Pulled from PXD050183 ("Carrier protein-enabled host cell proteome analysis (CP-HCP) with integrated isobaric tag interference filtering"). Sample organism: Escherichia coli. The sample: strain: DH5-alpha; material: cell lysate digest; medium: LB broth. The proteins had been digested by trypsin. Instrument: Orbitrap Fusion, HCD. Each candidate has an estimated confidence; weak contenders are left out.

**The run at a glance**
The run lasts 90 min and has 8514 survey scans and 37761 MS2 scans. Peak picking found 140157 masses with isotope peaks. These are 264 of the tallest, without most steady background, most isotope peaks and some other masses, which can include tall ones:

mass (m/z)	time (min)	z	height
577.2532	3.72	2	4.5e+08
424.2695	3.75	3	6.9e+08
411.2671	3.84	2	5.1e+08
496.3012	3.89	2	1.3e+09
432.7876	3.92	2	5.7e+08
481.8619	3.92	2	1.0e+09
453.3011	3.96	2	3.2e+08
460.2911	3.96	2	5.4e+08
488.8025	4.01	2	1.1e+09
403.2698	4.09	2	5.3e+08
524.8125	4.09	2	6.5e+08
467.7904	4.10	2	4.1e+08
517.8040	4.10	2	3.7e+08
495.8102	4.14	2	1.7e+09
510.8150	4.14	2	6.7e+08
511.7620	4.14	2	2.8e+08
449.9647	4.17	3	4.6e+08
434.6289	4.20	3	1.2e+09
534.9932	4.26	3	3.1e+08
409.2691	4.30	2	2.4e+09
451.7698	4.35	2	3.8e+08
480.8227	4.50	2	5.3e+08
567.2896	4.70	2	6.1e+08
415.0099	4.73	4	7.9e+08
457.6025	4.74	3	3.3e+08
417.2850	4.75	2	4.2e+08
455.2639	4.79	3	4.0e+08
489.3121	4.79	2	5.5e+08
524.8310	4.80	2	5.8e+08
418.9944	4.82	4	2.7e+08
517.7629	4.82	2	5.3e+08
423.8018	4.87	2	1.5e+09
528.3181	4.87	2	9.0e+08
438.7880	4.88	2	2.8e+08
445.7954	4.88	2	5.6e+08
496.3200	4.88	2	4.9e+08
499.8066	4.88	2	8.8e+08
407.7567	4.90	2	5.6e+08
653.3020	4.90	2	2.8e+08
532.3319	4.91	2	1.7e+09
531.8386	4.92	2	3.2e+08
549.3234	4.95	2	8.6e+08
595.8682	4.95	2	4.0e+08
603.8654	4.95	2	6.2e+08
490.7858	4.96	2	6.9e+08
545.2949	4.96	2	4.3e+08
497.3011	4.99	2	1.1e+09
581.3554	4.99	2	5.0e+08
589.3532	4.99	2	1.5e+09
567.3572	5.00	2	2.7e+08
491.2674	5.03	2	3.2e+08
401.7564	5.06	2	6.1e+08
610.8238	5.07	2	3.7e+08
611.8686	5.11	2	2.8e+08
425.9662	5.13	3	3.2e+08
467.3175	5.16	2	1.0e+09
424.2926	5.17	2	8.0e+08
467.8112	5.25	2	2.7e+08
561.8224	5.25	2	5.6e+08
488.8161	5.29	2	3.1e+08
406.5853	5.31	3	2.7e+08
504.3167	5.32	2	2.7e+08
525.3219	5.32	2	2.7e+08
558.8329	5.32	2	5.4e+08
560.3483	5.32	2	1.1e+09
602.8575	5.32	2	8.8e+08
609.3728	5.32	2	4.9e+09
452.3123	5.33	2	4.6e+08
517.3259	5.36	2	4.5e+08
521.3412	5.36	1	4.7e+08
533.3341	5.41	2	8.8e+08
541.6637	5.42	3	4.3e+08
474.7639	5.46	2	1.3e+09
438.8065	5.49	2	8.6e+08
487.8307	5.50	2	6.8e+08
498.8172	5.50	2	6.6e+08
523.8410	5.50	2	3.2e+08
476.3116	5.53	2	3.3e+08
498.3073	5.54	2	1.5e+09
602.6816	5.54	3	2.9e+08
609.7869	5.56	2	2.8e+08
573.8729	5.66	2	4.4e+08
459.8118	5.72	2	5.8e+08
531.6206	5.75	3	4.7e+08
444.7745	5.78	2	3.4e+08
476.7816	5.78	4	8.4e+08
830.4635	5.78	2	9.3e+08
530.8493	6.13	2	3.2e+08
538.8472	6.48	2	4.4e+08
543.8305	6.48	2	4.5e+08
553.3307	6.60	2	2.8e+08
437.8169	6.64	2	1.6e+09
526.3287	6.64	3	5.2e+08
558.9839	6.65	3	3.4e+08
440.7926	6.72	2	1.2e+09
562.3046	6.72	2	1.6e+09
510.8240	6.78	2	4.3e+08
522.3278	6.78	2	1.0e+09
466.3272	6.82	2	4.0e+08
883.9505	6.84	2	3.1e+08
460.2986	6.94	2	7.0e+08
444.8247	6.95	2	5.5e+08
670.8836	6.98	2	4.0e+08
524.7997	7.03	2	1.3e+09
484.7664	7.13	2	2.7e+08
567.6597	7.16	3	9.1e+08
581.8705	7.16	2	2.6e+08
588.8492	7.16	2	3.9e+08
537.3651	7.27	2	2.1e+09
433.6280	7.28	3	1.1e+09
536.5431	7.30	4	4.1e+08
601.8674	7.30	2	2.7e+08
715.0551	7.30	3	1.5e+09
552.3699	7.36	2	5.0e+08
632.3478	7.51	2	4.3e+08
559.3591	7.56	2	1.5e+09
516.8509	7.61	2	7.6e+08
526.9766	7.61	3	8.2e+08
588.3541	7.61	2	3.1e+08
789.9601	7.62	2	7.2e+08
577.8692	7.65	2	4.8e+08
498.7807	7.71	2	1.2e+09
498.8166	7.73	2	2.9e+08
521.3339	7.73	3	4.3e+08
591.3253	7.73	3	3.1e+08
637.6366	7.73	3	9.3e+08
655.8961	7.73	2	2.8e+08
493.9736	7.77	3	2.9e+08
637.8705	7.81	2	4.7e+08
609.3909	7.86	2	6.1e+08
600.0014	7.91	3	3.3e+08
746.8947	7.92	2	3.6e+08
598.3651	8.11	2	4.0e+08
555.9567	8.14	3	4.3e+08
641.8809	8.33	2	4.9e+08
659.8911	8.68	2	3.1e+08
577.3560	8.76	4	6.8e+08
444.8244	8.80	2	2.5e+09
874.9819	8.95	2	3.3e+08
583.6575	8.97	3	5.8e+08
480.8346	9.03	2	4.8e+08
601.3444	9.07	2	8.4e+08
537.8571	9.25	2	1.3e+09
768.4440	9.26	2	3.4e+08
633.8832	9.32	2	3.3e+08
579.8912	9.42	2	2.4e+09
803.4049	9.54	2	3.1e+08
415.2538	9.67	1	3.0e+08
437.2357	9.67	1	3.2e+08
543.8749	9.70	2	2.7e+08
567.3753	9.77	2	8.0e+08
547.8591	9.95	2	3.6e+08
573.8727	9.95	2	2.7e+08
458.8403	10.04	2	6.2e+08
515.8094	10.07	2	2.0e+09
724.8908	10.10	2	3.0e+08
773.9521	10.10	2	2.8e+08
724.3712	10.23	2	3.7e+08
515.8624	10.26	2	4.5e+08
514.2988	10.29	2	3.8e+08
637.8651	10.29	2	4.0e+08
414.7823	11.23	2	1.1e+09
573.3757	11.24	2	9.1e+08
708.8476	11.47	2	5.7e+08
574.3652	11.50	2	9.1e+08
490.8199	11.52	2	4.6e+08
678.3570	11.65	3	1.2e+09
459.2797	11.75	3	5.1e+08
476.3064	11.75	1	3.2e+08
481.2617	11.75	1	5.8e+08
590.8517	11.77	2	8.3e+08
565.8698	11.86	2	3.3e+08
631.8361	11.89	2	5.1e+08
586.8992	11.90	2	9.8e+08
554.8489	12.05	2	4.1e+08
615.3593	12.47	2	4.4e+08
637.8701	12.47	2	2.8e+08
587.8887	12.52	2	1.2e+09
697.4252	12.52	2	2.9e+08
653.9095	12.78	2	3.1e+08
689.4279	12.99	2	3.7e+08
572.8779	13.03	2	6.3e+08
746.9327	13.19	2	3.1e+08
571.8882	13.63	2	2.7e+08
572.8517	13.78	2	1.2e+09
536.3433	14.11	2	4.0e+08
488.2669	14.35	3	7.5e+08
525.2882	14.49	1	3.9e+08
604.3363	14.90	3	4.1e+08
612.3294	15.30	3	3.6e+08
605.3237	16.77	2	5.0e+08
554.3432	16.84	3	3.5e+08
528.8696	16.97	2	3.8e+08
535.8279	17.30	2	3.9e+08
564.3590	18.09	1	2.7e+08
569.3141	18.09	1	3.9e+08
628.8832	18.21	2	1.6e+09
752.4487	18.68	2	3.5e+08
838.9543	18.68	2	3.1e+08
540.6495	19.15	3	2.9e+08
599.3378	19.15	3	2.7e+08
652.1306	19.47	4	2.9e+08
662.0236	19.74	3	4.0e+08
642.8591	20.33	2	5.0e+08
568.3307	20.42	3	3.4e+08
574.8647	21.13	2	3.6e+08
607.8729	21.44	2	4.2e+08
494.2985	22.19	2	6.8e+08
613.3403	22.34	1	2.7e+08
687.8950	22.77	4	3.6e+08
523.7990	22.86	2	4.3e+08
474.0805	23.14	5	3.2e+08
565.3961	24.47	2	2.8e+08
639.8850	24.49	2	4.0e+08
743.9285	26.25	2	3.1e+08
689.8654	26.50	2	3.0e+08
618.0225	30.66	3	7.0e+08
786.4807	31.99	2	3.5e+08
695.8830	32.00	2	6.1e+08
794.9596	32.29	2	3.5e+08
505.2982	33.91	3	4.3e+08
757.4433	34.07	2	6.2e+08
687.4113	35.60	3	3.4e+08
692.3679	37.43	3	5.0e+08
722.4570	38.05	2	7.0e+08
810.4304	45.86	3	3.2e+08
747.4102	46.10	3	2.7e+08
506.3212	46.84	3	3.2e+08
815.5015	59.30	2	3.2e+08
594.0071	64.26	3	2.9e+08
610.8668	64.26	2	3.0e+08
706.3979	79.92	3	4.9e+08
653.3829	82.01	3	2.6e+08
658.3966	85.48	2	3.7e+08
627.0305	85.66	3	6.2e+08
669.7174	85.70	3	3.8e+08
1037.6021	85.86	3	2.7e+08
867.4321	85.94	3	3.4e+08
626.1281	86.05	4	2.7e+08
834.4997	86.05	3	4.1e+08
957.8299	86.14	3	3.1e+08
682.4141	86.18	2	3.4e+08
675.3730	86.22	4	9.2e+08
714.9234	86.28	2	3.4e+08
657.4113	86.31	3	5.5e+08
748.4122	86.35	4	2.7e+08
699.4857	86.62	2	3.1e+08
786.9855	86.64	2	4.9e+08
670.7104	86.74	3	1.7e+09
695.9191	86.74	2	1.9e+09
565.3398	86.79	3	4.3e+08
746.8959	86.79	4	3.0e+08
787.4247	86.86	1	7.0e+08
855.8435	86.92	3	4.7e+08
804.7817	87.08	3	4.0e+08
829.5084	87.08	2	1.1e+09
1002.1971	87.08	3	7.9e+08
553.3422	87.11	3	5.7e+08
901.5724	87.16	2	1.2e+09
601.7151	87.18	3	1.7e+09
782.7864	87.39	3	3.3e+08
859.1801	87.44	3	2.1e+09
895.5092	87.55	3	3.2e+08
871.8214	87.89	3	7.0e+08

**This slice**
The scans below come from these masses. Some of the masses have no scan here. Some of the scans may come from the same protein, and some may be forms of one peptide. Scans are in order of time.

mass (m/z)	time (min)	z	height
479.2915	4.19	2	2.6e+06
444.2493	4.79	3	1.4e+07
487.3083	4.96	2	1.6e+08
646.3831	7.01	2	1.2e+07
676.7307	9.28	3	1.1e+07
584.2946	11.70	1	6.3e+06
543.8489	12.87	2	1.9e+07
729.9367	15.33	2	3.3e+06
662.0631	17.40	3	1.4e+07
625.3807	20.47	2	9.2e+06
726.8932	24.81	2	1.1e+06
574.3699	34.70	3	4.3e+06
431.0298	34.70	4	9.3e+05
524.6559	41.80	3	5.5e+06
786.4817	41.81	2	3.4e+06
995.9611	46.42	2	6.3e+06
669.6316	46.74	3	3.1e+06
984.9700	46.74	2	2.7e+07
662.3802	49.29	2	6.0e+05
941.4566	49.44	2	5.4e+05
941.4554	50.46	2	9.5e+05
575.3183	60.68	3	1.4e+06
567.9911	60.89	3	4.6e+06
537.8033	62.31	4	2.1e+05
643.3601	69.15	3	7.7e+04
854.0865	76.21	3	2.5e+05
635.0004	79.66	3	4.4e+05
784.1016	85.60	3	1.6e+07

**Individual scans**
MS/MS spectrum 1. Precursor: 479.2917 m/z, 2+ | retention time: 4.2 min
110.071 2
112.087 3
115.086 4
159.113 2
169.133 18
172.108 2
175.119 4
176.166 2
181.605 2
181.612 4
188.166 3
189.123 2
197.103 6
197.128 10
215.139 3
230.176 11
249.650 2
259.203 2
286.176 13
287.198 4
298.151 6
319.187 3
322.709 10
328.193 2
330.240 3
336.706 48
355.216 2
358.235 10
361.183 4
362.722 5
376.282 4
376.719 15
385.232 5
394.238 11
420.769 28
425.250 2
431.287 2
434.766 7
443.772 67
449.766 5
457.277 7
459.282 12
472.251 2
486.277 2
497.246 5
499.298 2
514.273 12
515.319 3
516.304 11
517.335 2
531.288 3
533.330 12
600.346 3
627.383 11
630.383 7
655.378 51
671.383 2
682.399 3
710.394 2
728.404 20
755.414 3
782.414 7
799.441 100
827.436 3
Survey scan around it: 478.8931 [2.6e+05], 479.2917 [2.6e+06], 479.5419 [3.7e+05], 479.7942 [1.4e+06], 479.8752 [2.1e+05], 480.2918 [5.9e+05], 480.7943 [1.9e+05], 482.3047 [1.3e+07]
Assignment: [TMT6plex]-GATGRPVA (0.99)
Assignments: 112.09 imm. R-NH3 | 189.12 y2+ | 259.20 a1+ | 286.18 y3+ | 287.20 b1+ | 328.19 b5-NH3++ | 330.24 a2+ | 336.71 b5++ | 358.24 b2+ | 376.72 b6-NH3++ | 385.23 b6++ | 425.25 y4-NH3+ | 431.29 a3+ | 434.77 b7++ | 459.28 b3+ | 499.30 y5+ | 516.30 b4+ | 600.35 y6+ | 655.38 b5-NH3+ | 671.38 y7+

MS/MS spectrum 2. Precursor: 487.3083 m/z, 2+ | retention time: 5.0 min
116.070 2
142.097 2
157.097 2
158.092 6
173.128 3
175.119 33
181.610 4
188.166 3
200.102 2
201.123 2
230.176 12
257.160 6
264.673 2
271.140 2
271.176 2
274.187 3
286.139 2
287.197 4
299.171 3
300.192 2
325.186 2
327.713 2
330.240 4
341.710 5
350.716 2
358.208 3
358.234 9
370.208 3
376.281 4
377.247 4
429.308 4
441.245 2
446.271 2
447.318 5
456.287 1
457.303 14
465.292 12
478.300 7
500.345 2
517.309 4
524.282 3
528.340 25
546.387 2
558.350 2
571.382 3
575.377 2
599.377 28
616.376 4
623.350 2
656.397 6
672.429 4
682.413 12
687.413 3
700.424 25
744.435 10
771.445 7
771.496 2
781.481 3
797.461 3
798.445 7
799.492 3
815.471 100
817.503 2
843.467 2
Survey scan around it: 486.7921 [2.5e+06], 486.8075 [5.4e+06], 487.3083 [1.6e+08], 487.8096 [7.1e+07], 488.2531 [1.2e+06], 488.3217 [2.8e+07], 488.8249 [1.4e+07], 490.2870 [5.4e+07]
Assignment: [TMT6plex]-GAVAATVR (0.99)
Assignments: 158.09 y1-NH3+ | 173.13 TV-CO internal | 175.12 y1+ | 201.12 TV internal | 257.16 y2-NH3+ | 274.19 y2+ | 330.24 a2+ | 358.21 y3-NH3+ | 358.23 b2+ | 429.31 a3+ | 446.27 y4+ | 457.30 b3+ | 478.30 precursor-H2O++ | 517.31 y5+ | 528.34 b4+ | 571.38 a5+ | 599.38 b5+ | 616.38 y6+ | 672.43 a6+ | 682.41 b6-H2O+ | 687.41 y7+ | 700.42 b6+ | 771.50 a7+ | 781.48 b7-H2O+ | 799.49 b7+

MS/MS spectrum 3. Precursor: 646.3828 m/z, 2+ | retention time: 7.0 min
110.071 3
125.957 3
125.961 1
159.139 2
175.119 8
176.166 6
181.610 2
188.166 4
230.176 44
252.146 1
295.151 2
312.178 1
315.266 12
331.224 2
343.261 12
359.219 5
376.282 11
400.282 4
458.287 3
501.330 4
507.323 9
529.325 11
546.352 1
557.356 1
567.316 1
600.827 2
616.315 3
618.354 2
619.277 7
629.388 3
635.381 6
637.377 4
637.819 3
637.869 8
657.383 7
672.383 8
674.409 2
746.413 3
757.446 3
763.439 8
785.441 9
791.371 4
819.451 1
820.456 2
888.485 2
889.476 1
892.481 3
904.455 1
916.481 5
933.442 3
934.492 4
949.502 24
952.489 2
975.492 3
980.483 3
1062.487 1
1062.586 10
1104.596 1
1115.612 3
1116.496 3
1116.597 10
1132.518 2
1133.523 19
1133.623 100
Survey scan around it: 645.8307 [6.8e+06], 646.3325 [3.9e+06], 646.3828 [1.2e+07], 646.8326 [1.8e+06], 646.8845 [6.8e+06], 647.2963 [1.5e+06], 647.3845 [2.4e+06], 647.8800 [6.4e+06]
Assignment: [TMT6plex]-IGEQQMK[TMT6plex] (0.99)
Assignments: 315.27 a1+ | 343.26 b1+ | 376.28 y1+ | 400.28 b2+ | 501.33 a3+ | 507.32 y2+ | 529.33 b3+ | 618.35 y3-NH3+ | 629.39 a4+ | 635.38 y3+ | 637.38 precursor-H2O++ | 637.87 precursor-NH3++ | 657.38 b4+ | 746.41 y4-NH3+ | 757.45 a5+ | 763.44 y4+ | 785.44 b5+ | 888.49 a6+ | 892.48 y5+ | 916.48 b6+ | 949.50 y6+

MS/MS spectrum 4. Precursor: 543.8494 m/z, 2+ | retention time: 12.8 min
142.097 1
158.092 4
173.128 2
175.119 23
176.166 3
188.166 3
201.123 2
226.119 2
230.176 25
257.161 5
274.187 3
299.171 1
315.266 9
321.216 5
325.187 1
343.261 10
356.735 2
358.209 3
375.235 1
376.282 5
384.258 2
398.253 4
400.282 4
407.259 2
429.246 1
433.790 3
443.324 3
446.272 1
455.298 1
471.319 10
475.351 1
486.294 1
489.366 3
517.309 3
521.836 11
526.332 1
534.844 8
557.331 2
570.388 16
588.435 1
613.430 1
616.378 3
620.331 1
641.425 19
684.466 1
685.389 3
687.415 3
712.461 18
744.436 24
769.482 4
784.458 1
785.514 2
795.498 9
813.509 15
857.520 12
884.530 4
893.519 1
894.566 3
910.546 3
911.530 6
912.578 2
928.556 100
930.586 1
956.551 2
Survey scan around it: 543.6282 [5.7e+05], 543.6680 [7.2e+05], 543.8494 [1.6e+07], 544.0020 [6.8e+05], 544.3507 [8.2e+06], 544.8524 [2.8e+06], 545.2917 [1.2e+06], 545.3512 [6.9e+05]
Against scan 2, this peptide measures about 113.08 Da heavier. The peaks in common include that scan's y1+, y2+, y4+, y5+, y6+ and y7+. Moved by the same mass: scan 2's b2+ to 471.32 (b3+ here), b3+ to 570.39 (b4+ here), b4+ to 641.43 (b5+ here), b5+ to 712.46 (b6+ here), b6+ to 813.51 (b7+ here).
Assignment: [TMT6plex]-LGAVAATVR (0.99)
Assignments: 158.09 y1-NH3+ | 173.13 TV-CO internal | 175.12 y1+ | 201.12 TV internal | 257.16 y2-NH3+ | 274.19 y2+ | 299.17 GAVA internal | 343.26 b1+ | 358.21 y3-NH3+ | 375.24 y3+ | 400.28 b2+ | 429.25 y4-NH3+ | 443.32 a3+ | 446.27 y4+ | 471.32 b3+ | 517.31 y5+ | 534.84 precursor-H2O++ | 570.39 b4+ | 613.43 a5+ | 616.38 y6+ | 641.43 b5+ | 684.47 a6+ | 687.42 y7+ | 712.46 b6+ | 744.44 y8+ | 785.51 a7+ | 795.50 b7-H2O+ | 813.51 b7+ | 894.57 b8-H2O+ | 912.58 b8+

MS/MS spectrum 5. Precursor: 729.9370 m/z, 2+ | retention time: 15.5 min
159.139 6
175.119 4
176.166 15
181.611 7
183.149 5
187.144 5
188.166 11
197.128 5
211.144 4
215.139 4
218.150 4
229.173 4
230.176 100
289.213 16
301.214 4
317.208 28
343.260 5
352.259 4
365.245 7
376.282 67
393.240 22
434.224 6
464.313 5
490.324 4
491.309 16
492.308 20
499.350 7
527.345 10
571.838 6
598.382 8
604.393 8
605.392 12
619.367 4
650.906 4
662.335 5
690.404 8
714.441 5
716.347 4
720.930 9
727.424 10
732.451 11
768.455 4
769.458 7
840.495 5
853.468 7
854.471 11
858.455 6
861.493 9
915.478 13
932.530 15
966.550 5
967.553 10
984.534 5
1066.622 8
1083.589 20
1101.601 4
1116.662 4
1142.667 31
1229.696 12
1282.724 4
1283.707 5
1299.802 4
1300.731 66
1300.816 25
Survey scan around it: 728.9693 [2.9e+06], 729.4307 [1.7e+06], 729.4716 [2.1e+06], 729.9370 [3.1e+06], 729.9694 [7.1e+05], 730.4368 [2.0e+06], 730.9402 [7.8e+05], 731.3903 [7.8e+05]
Assignment: [TMT6plex]-SPIAEQLDK[TMT6plex] (0.99)
Assignments: 289.21 a1+ | 317.21 b1+ | 376.28 y1+ | 491.31 y2+ | 499.35 a3+ | 527.35 b3+ | 571.84 y8++ | 598.38 b4+ | 604.39 y3+ | 714.44 y4-H2O+ | 720.93 precursor-H2O++ | 727.42 b5+ | 732.45 y4+ | 861.49 y5+ | 932.53 y6+ | 1083.59 b8+ | 1142.67 y8+

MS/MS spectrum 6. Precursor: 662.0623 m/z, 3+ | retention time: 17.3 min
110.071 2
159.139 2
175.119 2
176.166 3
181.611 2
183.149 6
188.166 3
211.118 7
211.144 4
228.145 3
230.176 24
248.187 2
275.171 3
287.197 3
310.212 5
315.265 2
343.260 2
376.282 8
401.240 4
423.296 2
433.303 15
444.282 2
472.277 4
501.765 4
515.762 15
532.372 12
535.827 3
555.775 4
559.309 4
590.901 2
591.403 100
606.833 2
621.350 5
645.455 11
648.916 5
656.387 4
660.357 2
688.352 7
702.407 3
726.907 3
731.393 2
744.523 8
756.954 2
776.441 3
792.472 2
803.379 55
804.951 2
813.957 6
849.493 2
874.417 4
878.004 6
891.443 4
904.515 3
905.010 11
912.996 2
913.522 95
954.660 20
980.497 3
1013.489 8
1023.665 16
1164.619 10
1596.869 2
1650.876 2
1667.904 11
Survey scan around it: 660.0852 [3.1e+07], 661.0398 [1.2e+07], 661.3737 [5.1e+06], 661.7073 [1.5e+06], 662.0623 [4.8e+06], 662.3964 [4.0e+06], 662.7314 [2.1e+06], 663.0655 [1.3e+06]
Assignment: [TMT6plex]-GNASEDARPIVLVGK[TMT6plex] (0.99)
Assignments: 183.15 PI-CO internal | 211.14 PI internal | 228.15 AR internal | 287.20 b1+ | 310.21 PIV internal | 376.28 y1+ | 401.24 b2+ | 423.30 PIVL internal | 433.30 y2+ | 444.28 a3+ | 472.28 b3+ | 515.76 b8++ | 532.37 y3+ | 555.78 b9-NH3++ | 559.31 b4+ | 591.40 y9++ | 645.46 y4+ | 648.92 y10++ | 656.39 precursor-NH3+++ | 660.36 a5+ | 688.35 b5+ | 726.91 b12++ | 744.52 y5+ | 756.95 y12++ | 776.44 b13++ | 792.47 y13++ | 803.38 b6+ | 804.95 b14++ | 849.49 y14++ | 874.42 b7+ | 954.66 y7+ | 1013.49 b8-NH3+

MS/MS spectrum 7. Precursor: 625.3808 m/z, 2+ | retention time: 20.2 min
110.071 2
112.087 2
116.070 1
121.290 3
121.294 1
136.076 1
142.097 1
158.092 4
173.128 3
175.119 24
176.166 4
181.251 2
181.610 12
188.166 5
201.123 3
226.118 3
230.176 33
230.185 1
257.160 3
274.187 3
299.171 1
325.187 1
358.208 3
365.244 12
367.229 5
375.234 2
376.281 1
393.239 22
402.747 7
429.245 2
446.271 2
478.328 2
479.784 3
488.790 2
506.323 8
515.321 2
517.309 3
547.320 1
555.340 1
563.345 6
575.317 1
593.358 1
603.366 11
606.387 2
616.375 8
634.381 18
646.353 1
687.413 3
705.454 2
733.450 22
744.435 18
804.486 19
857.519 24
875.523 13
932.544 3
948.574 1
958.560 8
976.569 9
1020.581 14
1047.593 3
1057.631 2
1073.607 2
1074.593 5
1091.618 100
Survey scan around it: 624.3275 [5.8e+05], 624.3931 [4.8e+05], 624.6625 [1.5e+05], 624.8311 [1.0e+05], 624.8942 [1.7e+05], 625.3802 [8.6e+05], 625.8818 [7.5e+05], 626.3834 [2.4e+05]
Relative to scan 4, the neutral mass is about 163.06 Da heavier. Recurring here: scan 4's y1+, y2+, y3+, y4+, y5+, y6+, y7+ and y8+. Moved by the same mass: that scan's b1+ to 506.32 (b2+ here), b2+ to 563.35 (b3+ here), b3+ to 634.38 (b4+ here), b4+ to 733.45 (b5+ here), b5+ to 804.49 (b6+ here).
Assignment: [TMT6plex]-YLGAVAATVR (0.99)
Assignments: 112.09 imm. R-NH3 | 136.08 imm. Y | 158.09 y1-NH3+ | 173.13 TV-CO internal | 175.12 y1+ | 201.12 TV internal | 257.16 y2-NH3+ | 274.19 y2+ | 299.17 GAVA internal | 358.21 y3-NH3+ | 365.24 a1+ | 375.23 y3+ | 393.24 b1+ | 429.25 y4-NH3+ | 446.27 y4+ | 478.33 a2+ | 506.32 b2+ | 517.31 y5+ | 563.35 b3+ | 616.38 y6+ | 634.38 b4+ | 687.41 y7+ | 705.45 a5+ | 733.45 b5+ | 744.44 y8+ | 804.49 b6+ | 857.52 y9+ | 875.52 b7+ | 948.57 a8+ | 958.56 b8-H2O+ | 976.57 b8+ | 1057.63 b9-H2O+

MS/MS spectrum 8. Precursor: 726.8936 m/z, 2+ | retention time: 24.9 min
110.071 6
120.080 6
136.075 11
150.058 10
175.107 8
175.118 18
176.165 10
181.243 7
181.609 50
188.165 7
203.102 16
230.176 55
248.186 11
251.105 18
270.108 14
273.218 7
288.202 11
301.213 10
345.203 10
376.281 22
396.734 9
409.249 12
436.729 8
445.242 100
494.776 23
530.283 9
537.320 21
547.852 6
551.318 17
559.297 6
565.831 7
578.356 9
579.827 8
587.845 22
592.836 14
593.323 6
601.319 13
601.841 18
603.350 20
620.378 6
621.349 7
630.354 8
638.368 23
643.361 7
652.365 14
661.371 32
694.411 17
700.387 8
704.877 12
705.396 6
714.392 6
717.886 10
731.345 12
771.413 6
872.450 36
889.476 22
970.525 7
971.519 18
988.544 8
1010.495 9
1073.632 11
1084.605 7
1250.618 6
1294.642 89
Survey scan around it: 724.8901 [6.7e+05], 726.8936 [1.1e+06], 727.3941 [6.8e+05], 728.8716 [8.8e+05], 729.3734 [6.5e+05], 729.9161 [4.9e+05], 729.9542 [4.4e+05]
Assignment: [TMT6plex]-AYRPGDVLTTM (0.99)
Assignments: 136.08 imm. Y | 150.06 y1+ | 251.11 y2+ | 270.11 PGD internal | 436.73 b6-NH3++ | 445.24 b6++ | 494.78 b7++ | 551.32 b8++ | 592.84 b9-H2O++ | 593.32 b9-NH3++ | 601.84 b9++ | 603.35 b3-NH3+ | 620.38 b3+ | 643.36 b10-H2O++ | 652.37 b10++ | 717.89 precursor-H2O++ | 872.45 b6-NH3+ | 889.48 b6+ | 970.53 b7-H2O+ | 971.52 b7-NH3+ | 988.54 b7+ | 1084.61 b8-NH3+

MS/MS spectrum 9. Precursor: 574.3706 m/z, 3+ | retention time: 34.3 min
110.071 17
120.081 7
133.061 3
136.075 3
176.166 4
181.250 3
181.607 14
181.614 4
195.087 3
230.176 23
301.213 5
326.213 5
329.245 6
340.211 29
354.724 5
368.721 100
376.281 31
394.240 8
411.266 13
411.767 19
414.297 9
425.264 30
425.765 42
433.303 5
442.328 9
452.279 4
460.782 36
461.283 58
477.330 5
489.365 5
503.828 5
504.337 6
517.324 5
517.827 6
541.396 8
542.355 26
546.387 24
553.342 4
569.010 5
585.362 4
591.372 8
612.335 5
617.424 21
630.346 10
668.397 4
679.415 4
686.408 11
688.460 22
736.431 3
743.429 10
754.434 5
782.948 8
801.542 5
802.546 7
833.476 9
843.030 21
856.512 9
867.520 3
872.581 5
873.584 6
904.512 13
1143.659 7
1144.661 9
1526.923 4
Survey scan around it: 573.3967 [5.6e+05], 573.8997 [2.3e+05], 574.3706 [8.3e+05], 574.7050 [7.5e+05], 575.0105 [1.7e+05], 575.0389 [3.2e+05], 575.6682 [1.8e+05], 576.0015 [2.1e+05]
Assignment: [TMT6plex]-AIQHGLAIAAGIK[TMT6plex] (0.99)
Assignments: 110.07 imm. H | 195.09 HG internal | 301.21 b1+ | 340.21 b4++ | 368.72 b5++ | 376.28 y1+ | 414.30 b2+ | 425.26 b6++ | 460.78 b7++ | 489.37 y2+ | 517.32 b8++ | 542.36 b3+ | 546.39 y3+ | 617.42 y4+ | 679.42 b4+ | 688.46 y5+ | 736.43 b5+ | 801.54 y6+ | 872.58 y7+

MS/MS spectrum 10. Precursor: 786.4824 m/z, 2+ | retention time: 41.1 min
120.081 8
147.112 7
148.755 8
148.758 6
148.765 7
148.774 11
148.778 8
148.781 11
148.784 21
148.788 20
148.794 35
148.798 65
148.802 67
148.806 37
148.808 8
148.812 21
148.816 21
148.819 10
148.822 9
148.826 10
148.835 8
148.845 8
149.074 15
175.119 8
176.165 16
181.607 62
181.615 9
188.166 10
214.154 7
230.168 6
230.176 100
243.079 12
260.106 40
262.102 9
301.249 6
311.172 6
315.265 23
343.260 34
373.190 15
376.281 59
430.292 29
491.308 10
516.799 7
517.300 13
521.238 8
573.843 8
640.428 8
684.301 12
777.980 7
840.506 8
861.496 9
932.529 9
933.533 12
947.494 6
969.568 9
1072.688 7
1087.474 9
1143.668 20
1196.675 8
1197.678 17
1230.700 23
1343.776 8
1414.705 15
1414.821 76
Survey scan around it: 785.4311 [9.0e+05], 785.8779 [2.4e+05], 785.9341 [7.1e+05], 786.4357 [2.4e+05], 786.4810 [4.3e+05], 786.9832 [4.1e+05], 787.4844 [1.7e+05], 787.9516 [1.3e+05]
Against scan 5, the neutral mass is about 113.09 Da heavier. Shared peaks include that scan's y1+, y2+, y5+ and y6+. Shifted by that mass: scan 5's b1+ to 430.29 (b2+ here), b3+ to 640.43 (b4+ here), b5+ to 840.51 (b6+ here), b8+ to 1196.68 (b9+ here).
Assignment: [TMT6plex]-LSPIAEQLDK[TMT6plex] (0.99)
Assignments: 315.27 a1+ | 343.26 b1+ | 376.28 y1+ | 430.29 b2+ | 491.31 y2+ | 640.43 b4+ | 777.98 precursor-NH3++ | 840.51 b6+ | 861.50 y5+ | 932.53 y6+ | 1196.68 b9+

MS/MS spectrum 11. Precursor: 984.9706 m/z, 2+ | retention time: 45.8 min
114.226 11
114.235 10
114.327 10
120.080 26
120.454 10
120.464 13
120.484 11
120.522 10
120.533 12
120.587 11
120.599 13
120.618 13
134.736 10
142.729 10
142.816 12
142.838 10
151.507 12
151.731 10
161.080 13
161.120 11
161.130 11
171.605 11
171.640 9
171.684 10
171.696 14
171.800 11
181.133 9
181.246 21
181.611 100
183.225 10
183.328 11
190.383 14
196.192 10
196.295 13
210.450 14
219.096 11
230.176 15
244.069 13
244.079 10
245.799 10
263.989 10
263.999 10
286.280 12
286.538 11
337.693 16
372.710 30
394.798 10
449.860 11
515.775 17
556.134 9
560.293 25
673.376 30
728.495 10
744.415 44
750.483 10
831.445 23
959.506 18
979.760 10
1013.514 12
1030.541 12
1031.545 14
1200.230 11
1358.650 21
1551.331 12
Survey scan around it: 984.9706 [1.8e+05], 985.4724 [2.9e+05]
Assignment: [TMT6plex]-SQDLASQAEESFVEAE (0.90)
Assignments: 120.08 imm. F | 219.10 y2+ | 560.29 b3+ | 673.38 b4+ | 744.42 b5+ | 831.45 b6+ | 959.51 b7+ | 1013.51 b8-NH3+ | 1030.54 b8+ | 1031.55 b8+ 13C | 1358.65 b11-NH3+

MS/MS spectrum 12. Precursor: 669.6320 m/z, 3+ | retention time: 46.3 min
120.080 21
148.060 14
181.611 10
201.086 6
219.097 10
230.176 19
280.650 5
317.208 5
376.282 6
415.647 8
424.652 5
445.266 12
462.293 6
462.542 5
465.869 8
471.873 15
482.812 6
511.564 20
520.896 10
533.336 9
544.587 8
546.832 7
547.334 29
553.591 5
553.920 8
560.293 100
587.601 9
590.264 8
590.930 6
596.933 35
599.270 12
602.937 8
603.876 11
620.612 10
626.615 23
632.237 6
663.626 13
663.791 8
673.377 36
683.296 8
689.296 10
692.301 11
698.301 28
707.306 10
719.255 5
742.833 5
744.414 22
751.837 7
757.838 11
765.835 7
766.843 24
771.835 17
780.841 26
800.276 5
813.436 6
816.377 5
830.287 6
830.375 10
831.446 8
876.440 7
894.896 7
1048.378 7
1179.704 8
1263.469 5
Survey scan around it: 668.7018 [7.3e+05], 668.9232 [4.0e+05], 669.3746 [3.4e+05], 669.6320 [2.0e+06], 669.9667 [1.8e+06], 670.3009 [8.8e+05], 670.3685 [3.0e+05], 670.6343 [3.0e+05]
Relative to scan 11, the neutral mass is about 37.95 Da heavier. Recurring here: that scan's b3+, b4+, b5+, b6+ and y2+.
Assignment: [TMT6plex]-SQDLASQAEESFVEAE with a calcium ion in place of two protons (+37.947 Da); the site is not settled (0.90)
Assignments: 120.08 imm. F | 148.06 y1+ | 201.09 y2-H2O+ | 219.10 y2+ | 317.21 b1+ | 445.27 b2+ | 560.29 b3+ | 663.63 precursor-H2O+++ | 673.38 b4+ | 744.41 b5+ | 813.44 b6-H2O+ | 830.29 y7-H2O+ | 831.45 b6+ | 1048.38 y9+ | 1263.47 y11+

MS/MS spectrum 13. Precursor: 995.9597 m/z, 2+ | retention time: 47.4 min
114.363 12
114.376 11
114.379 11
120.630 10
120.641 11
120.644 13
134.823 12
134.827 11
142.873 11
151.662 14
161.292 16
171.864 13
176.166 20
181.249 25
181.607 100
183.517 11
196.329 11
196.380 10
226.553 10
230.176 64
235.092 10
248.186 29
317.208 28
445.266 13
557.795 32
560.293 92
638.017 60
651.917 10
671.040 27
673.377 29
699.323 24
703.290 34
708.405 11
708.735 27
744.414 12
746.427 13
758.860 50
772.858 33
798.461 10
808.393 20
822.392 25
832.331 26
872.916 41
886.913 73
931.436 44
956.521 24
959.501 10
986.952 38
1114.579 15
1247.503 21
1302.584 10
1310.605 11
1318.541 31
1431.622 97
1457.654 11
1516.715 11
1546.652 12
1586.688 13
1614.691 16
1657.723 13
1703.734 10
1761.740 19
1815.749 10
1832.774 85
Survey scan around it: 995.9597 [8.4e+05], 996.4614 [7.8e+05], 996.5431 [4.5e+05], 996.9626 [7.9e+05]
Against scan 11, the neutral mass is about 21.98 Da heavier. The peaks in common include scan 11's b3+, b4+, b5+ and b7+.
Assignment: [TMT6plex]-SQDLASQAEESFVEAE and a sodium ion in place of a proton (+21.982 Da), position not fixed by the fragments (0.90)
Assignments: 317.21 b1+ | 445.27 b2+ | 560.29 b3+ | 673.38 b4+ | 744.41 b5+ | 832.33 y7+ | 959.50 b7+ | 986.95 precursor-H2O++ | 1247.50 y11+ | 1310.61 b10+ | 1318.54 y12+ | 1431.62 y13+ | 1546.65 y14+

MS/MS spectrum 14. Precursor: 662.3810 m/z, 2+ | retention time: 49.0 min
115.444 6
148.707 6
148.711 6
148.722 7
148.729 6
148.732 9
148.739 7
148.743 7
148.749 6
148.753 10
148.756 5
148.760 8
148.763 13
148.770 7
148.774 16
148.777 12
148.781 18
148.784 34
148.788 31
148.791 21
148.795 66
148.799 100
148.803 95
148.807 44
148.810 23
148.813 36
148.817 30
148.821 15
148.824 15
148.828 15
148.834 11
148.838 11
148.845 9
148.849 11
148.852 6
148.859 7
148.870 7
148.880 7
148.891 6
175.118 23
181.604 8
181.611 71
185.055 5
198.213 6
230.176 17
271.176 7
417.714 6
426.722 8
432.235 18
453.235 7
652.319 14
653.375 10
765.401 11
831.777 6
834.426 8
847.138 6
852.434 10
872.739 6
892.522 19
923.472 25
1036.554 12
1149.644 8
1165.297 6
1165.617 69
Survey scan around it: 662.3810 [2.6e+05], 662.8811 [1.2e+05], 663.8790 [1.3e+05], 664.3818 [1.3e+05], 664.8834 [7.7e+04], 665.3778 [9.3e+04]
Assignment: [TMT6plex]-SDGYISALLR (0.90)
Assignments: 175.12 y1+ | 271.18 y2-NH3+ | 432.24 b2+ | 652.32 b4+ | 653.38 precursor-H2O++ | 765.40 b5+ | 834.43 b6-H2O+ | 852.43 b6+ | 892.52 y8+ | 923.47 b7+ | 1036.55 b8+ | 1149.64 b9+

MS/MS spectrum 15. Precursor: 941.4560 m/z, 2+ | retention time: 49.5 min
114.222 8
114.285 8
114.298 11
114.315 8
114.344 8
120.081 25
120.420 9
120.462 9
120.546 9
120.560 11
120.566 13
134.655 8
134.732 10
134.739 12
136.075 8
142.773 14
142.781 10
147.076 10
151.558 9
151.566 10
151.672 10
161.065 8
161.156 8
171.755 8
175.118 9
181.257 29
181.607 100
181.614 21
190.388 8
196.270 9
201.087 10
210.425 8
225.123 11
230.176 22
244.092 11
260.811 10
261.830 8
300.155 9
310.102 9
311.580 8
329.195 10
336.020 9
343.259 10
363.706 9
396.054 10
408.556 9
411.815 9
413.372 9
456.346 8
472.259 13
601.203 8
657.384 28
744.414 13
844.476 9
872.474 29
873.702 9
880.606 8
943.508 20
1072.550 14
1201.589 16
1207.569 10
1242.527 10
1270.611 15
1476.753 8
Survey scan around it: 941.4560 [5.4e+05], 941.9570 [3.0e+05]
Relative to scan 11, this peptide measures about 87.03 Da lighter. Shifted by that mass: scan 11's b5+ to 657.38 (b4+ here), b6+ to 744.41 (b5+ here), b7+ to 872.47 (b6+ here), b8+ to 943.51 (b7+ here).
Assignment: [TMT6plex]-QDLASQAEESFVEAE (0.80); another sequence or form (0.20)
Assignments: 120.08 imm. F | 201.09 y2-H2O+ | 300.16 DLA internal | 657.38 b4+ | 744.41 b5+ | 844.48 a6+ | 872.47 b6+ | 943.51 b7+ | 1072.55 b8+ | 1201.59 b9+ | 1270.61 b10-H2O+

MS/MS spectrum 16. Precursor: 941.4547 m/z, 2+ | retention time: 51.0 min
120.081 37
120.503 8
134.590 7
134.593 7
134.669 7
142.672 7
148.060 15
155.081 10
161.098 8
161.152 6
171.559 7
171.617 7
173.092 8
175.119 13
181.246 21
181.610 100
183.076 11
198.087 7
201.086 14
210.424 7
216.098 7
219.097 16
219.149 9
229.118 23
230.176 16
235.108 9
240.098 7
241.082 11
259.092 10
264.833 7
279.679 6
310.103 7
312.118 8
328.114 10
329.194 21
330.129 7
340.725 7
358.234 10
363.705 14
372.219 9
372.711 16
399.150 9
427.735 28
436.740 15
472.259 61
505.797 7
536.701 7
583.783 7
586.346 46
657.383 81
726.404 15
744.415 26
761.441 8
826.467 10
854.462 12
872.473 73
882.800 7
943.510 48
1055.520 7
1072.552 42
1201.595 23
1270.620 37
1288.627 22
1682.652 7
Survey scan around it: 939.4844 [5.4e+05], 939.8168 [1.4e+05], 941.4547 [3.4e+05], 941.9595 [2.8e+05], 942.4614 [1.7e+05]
Against scan 11, the neutral mass is about 87.03 Da lighter. Shared peaks include that scan's y2+. Shifted by that mass: scan 11's b4+ to 586.35 (b3+ here), b5+ to 657.38 (b4+ here), b6+ to 744.42 (b5+ here), b7+ to 872.47 (b6+ here), b8+ to 943.51 (b7+ here).
Assignment: [TMT6plex]-QDLASQAEESFVEAE (0.99)
Assignments: 120.08 imm. F | 148.06 y1+ | 198.09 SQ-H2O internal | 201.09 y2-H2O+ | 216.10 SQ internal | 219.10 y2+ | 229.12 DL internal | 235.11 SF internal | 241.08 EE-H2O internal | 259.09 EE internal | 330.13 y3-H2O+ | 358.23 b1+ | 586.35 b3+ | 657.38 b4+ | 726.40 b5-H2O+ | 744.42 b5+ | 854.46 b6-H2O+ | 872.47 b6+ | 943.51 b7+ | 1055.52 b8-NH3+ | 1072.55 b8+ | 1201.60 b9+ | 1270.62 b10-H2O+ | 1288.63 b10+

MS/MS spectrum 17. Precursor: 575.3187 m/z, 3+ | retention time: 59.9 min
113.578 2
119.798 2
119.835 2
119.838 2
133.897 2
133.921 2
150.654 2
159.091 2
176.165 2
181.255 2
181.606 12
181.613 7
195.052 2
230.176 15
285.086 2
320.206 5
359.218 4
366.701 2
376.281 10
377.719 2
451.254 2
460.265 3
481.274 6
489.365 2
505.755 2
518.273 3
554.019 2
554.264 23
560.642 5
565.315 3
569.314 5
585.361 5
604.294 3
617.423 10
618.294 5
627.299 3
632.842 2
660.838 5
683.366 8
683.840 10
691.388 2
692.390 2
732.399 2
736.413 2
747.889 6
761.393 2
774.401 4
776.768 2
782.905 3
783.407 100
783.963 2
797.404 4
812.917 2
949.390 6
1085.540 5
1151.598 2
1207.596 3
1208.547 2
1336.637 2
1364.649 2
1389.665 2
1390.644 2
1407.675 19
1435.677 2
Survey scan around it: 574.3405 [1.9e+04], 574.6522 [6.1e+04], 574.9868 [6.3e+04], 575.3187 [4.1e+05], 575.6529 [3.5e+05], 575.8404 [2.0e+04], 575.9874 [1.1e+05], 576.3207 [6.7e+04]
Assignment: [TMT6plex]-ETLYSFDQLK[TMT6plex] and a sodium ion in place of a proton (+21.982 Da), position not fixed by the fragments (0.40); another sequence or form (0.60)
Assignments: 359.22 b1+ | 376.28 y1+ | 377.72 y4++ | 451.25 y5++ | 460.27 b2+ | 489.37 y2+ | 569.31 precursor-H2O+++ | 617.42 y3+ | 632.84 y8++ | 683.37 y9++ | 736.41 b4+ | 1151.60 y7+

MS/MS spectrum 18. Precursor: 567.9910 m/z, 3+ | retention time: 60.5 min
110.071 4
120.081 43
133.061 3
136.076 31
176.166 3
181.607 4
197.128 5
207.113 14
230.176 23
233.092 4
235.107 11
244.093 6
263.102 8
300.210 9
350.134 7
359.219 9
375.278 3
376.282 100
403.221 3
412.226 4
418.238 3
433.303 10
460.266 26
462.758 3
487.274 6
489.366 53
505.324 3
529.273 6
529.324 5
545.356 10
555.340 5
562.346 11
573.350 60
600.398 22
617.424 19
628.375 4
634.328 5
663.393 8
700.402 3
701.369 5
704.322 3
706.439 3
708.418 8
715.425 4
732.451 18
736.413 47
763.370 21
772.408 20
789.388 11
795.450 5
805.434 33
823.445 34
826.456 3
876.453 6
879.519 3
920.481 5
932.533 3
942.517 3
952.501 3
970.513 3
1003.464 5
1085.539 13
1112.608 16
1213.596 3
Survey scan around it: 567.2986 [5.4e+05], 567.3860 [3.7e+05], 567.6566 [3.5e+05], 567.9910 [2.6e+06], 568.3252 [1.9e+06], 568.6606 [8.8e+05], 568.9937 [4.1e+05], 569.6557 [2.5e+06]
Assignment: [TMT6plex]-ETLYSFDQLK[TMT6plex] (0.99)
Assignments: 120.08 imm. F | 136.08 imm. Y | 207.11 SF-CO internal | 235.11 SF internal | 244.09 DQ internal | 263.10 FD internal | 350.13 SFD internal | 359.22 b1+ | 376.28 y1+ | 460.27 b2+ | 489.37 y2+ | 545.36 a3+ | 555.34 b3-H2O+ | 573.35 b3+ | 600.40 y3-NH3+ | 617.42 y3+ | 708.42 a4+ | 715.43 y4-NH3+ | 732.45 y4+ | 736.41 b4+ | 795.45 a5+ | 805.43 b5-H2O+ | 823.45 b5+ | 879.52 y5+ | 942.52 a6+ | 952.50 b6-H2O+ | 970.51 b6+ | 1085.54 b7+ | 1112.61 y7-NH3+ | 1213.60 b8+

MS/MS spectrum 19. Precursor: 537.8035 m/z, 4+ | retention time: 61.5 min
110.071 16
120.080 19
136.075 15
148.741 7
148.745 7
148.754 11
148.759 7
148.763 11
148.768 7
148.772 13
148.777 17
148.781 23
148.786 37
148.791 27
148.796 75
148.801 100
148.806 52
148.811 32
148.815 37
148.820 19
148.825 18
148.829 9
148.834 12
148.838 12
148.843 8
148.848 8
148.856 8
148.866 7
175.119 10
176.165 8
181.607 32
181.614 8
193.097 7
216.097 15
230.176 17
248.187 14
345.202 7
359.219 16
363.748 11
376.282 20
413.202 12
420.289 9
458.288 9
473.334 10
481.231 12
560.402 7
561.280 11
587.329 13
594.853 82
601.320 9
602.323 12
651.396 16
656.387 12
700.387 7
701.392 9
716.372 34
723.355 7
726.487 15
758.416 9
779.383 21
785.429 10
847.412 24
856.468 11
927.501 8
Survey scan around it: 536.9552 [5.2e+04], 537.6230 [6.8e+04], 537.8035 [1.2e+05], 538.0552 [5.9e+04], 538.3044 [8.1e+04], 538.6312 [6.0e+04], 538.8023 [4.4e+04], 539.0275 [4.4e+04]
Assignment: [TMT6plex]-EVEEMIGYEIPK[TMT6plex]PR (0.99)
Assignments: 136.08 imm. Y | 175.12 y1+ | 359.22 b1+ | 363.75 y4++ | 420.29 y5++ | 458.29 b2+ | 587.33 b3+ | 594.85 y8++ | 651.40 y9++ | 716.37 b4+ | 726.49 y4+ | 847.41 b5+

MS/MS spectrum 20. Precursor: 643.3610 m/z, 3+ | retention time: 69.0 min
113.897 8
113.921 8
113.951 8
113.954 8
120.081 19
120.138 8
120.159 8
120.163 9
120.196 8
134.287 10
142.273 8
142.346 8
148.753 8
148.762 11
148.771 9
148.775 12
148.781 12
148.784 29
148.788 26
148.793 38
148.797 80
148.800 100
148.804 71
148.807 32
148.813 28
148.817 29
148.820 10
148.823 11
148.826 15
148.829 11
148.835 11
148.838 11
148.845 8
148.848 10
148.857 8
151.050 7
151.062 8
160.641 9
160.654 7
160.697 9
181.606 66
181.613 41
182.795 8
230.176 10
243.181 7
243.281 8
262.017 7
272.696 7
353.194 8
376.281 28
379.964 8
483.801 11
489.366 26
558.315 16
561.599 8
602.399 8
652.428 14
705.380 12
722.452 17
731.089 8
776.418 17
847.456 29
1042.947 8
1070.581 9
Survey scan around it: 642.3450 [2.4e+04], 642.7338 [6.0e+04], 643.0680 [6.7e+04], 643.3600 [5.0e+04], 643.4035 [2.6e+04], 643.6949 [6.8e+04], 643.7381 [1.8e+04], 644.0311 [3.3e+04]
Assignment: [TMT6plex]-AEQFAALSDNYLK[TMT6plex] (0.90)
Assignments: 120.08 imm. F | 376.28 y1+ | 489.37 y2+ | 558.32 b3+ | 652.43 y3+ | 705.38 b4+ | 776.42 b5+ | 847.46 b6+

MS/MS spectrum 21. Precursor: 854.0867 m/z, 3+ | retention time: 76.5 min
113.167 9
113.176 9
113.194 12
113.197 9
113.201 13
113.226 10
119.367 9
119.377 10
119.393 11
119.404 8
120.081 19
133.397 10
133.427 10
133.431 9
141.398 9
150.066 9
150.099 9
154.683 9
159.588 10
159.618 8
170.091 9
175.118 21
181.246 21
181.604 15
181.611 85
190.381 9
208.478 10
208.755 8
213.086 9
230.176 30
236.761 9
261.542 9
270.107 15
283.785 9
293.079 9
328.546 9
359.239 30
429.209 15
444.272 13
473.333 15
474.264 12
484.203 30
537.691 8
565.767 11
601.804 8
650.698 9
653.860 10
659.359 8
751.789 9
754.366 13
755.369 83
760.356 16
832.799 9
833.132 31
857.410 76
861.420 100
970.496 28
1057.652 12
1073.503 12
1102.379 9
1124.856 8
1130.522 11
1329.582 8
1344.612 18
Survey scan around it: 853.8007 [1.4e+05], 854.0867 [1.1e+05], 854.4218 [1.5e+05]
Assignment: [TMT6plex]-VDTNSDPDGVDFVIPGNDDAIR (0.99)
Assignments: 120.08 imm. F | 175.12 y1+ | 270.11 PDG internal | 359.24 y3+ | 429.21 y8++ | 444.27 b2+ | 474.26 y4+ | 484.20 PDGVD internal | 659.36 b4+ | 760.36 y7+ | 857.41 y8+ | 861.42 b6+ | 970.50 y9+ | 1073.50 b8+ | 1130.52 b9+ | 1344.61 b11+

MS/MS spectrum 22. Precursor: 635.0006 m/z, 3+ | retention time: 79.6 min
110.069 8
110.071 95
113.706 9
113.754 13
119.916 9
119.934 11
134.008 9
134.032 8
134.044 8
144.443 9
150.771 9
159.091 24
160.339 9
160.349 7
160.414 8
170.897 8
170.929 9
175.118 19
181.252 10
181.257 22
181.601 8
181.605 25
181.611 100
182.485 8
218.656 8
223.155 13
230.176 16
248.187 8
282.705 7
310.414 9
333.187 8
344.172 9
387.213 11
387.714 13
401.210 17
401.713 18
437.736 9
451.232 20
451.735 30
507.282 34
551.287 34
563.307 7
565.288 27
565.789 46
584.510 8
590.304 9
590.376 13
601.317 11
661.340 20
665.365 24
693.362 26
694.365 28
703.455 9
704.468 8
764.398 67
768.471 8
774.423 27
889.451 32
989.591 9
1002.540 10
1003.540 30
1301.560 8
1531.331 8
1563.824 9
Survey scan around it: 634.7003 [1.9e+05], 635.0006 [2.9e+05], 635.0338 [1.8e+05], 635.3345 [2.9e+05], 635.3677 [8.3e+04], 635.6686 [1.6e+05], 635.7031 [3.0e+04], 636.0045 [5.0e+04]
Assignment: [TMT6plex]-YNWAHLDIAGTAWR (0.99)
Assignments: 110.07 imm. H | 159.09 imm. W | 175.12 y1+ | 344.17 y2-NH3+ | 387.71 y7++ | 451.23 b5++ | 507.28 b2+ | 565.29 b7++ | 590.30 y5+ | 661.34 y6+ | 665.37 a3+ | 693.36 b3+ | 764.40 b4+ | 774.42 y7+ | 889.45 y8+ | 1002.54 y9+

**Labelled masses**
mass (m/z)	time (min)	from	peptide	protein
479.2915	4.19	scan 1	[TMT6plex]-GATGRPVA	pepA
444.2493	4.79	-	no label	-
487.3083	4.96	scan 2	[TMT6plex]-GAVAATVR	rpsB
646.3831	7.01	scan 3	[TMT6plex]-IGEQQMK[TMT6plex]	pepA
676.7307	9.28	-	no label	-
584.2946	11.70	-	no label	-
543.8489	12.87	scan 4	[TMT6plex]-LGAVAATVR	rpsB
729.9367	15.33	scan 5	[TMT6plex]-SPIAEQLDK[TMT6plex]	pepA
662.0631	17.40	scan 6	[TMT6plex]-GNASEDARPIVLVGK[TMT6plex]	pepA
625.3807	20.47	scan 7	[TMT6plex]-YLGAVAATVR	rpsB
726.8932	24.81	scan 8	[TMT6plex]-AYRPGDVLTTM	pepA
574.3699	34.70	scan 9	[TMT6plex]-AIQHGLAIAAGIK[TMT6plex]	pepA
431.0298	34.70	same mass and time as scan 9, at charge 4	[TMT6plex]-AIQHGLAIAAGIK[TMT6plex]	pepA
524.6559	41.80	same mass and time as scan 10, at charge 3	[TMT6plex]-LSPIAEQLDK[TMT6plex]	pepA
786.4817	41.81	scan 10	[TMT6plex]-LSPIAEQLDK[TMT6plex]	pepA
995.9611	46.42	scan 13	[TMT6plex]-SQDLASQAEESFVEAE and a sodium ion in place of a proton (+21.982 Da), position not fixed by the fragments	rpsB
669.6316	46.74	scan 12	[TMT6plex]-SQDLASQAEESFVEAE with a calcium ion in place of two protons (+37.947 Da); the site is not settled	rpsB
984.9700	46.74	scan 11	[TMT6plex]-SQDLASQAEESFVEAE	rpsB
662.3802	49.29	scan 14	[TMT6plex]-SDGYISALLR	pepA
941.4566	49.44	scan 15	[TMT6plex]-QDLASQAEESFVEAE (uncertain)	rpsB, if the peptide is right
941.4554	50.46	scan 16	[TMT6plex]-QDLASQAEESFVEAE	rpsB
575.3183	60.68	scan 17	[TMT6plex]-ETLYSFDQLK[TMT6plex], carrying a sodium ion in place of a proton (+21.982 Da) at an undetermined site (only a guess)	pepA, if the peptide is right
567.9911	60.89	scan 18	[TMT6plex]-ETLYSFDQLK[TMT6plex]	pepA
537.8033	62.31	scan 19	[TMT6plex]-EVEEMIGYEIPK[TMT6plex]PR	ptsP
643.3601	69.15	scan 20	[TMT6plex]-AEQFAALSDNYLK[TMT6plex]	ptsP
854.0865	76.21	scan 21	[TMT6plex]-VDTNSDPDGVDFVIPGNDDAIR	rpsB
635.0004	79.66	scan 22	[TMT6plex]-YNWAHLDIAGTAWR	pepA
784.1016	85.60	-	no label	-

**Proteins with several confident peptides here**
- Scans 1, 3, 5, 6, 8, 9, 10, 14, 18 and 22: 10 peptides of Cytosol aminopeptidase (pepA, P68768). These scans cover residues 28-37, 39-48, 135-144, 173-185, 223-229, 256-270, 331-341, 461-474 and 480-487 of its 503 residues. Scan 17 may belong here too.
- Scans 2, 4, 7, 11, 12, 13, 16 and 21: 6 peptides of Small ribosomal subunit protein uS2 (rpsB, P0A7V2). These scans cover residues 187-208, 213-222 and 226-241 of its 241 residues. Scan 15 may belong here too.
- Scans 19 and 20: 2 peptides of Phosphoenolpyruvate-dependent phosphotransferase system (ptsP, P37177). These scans cover residues 280-292 and 578-591 of its 748 residues.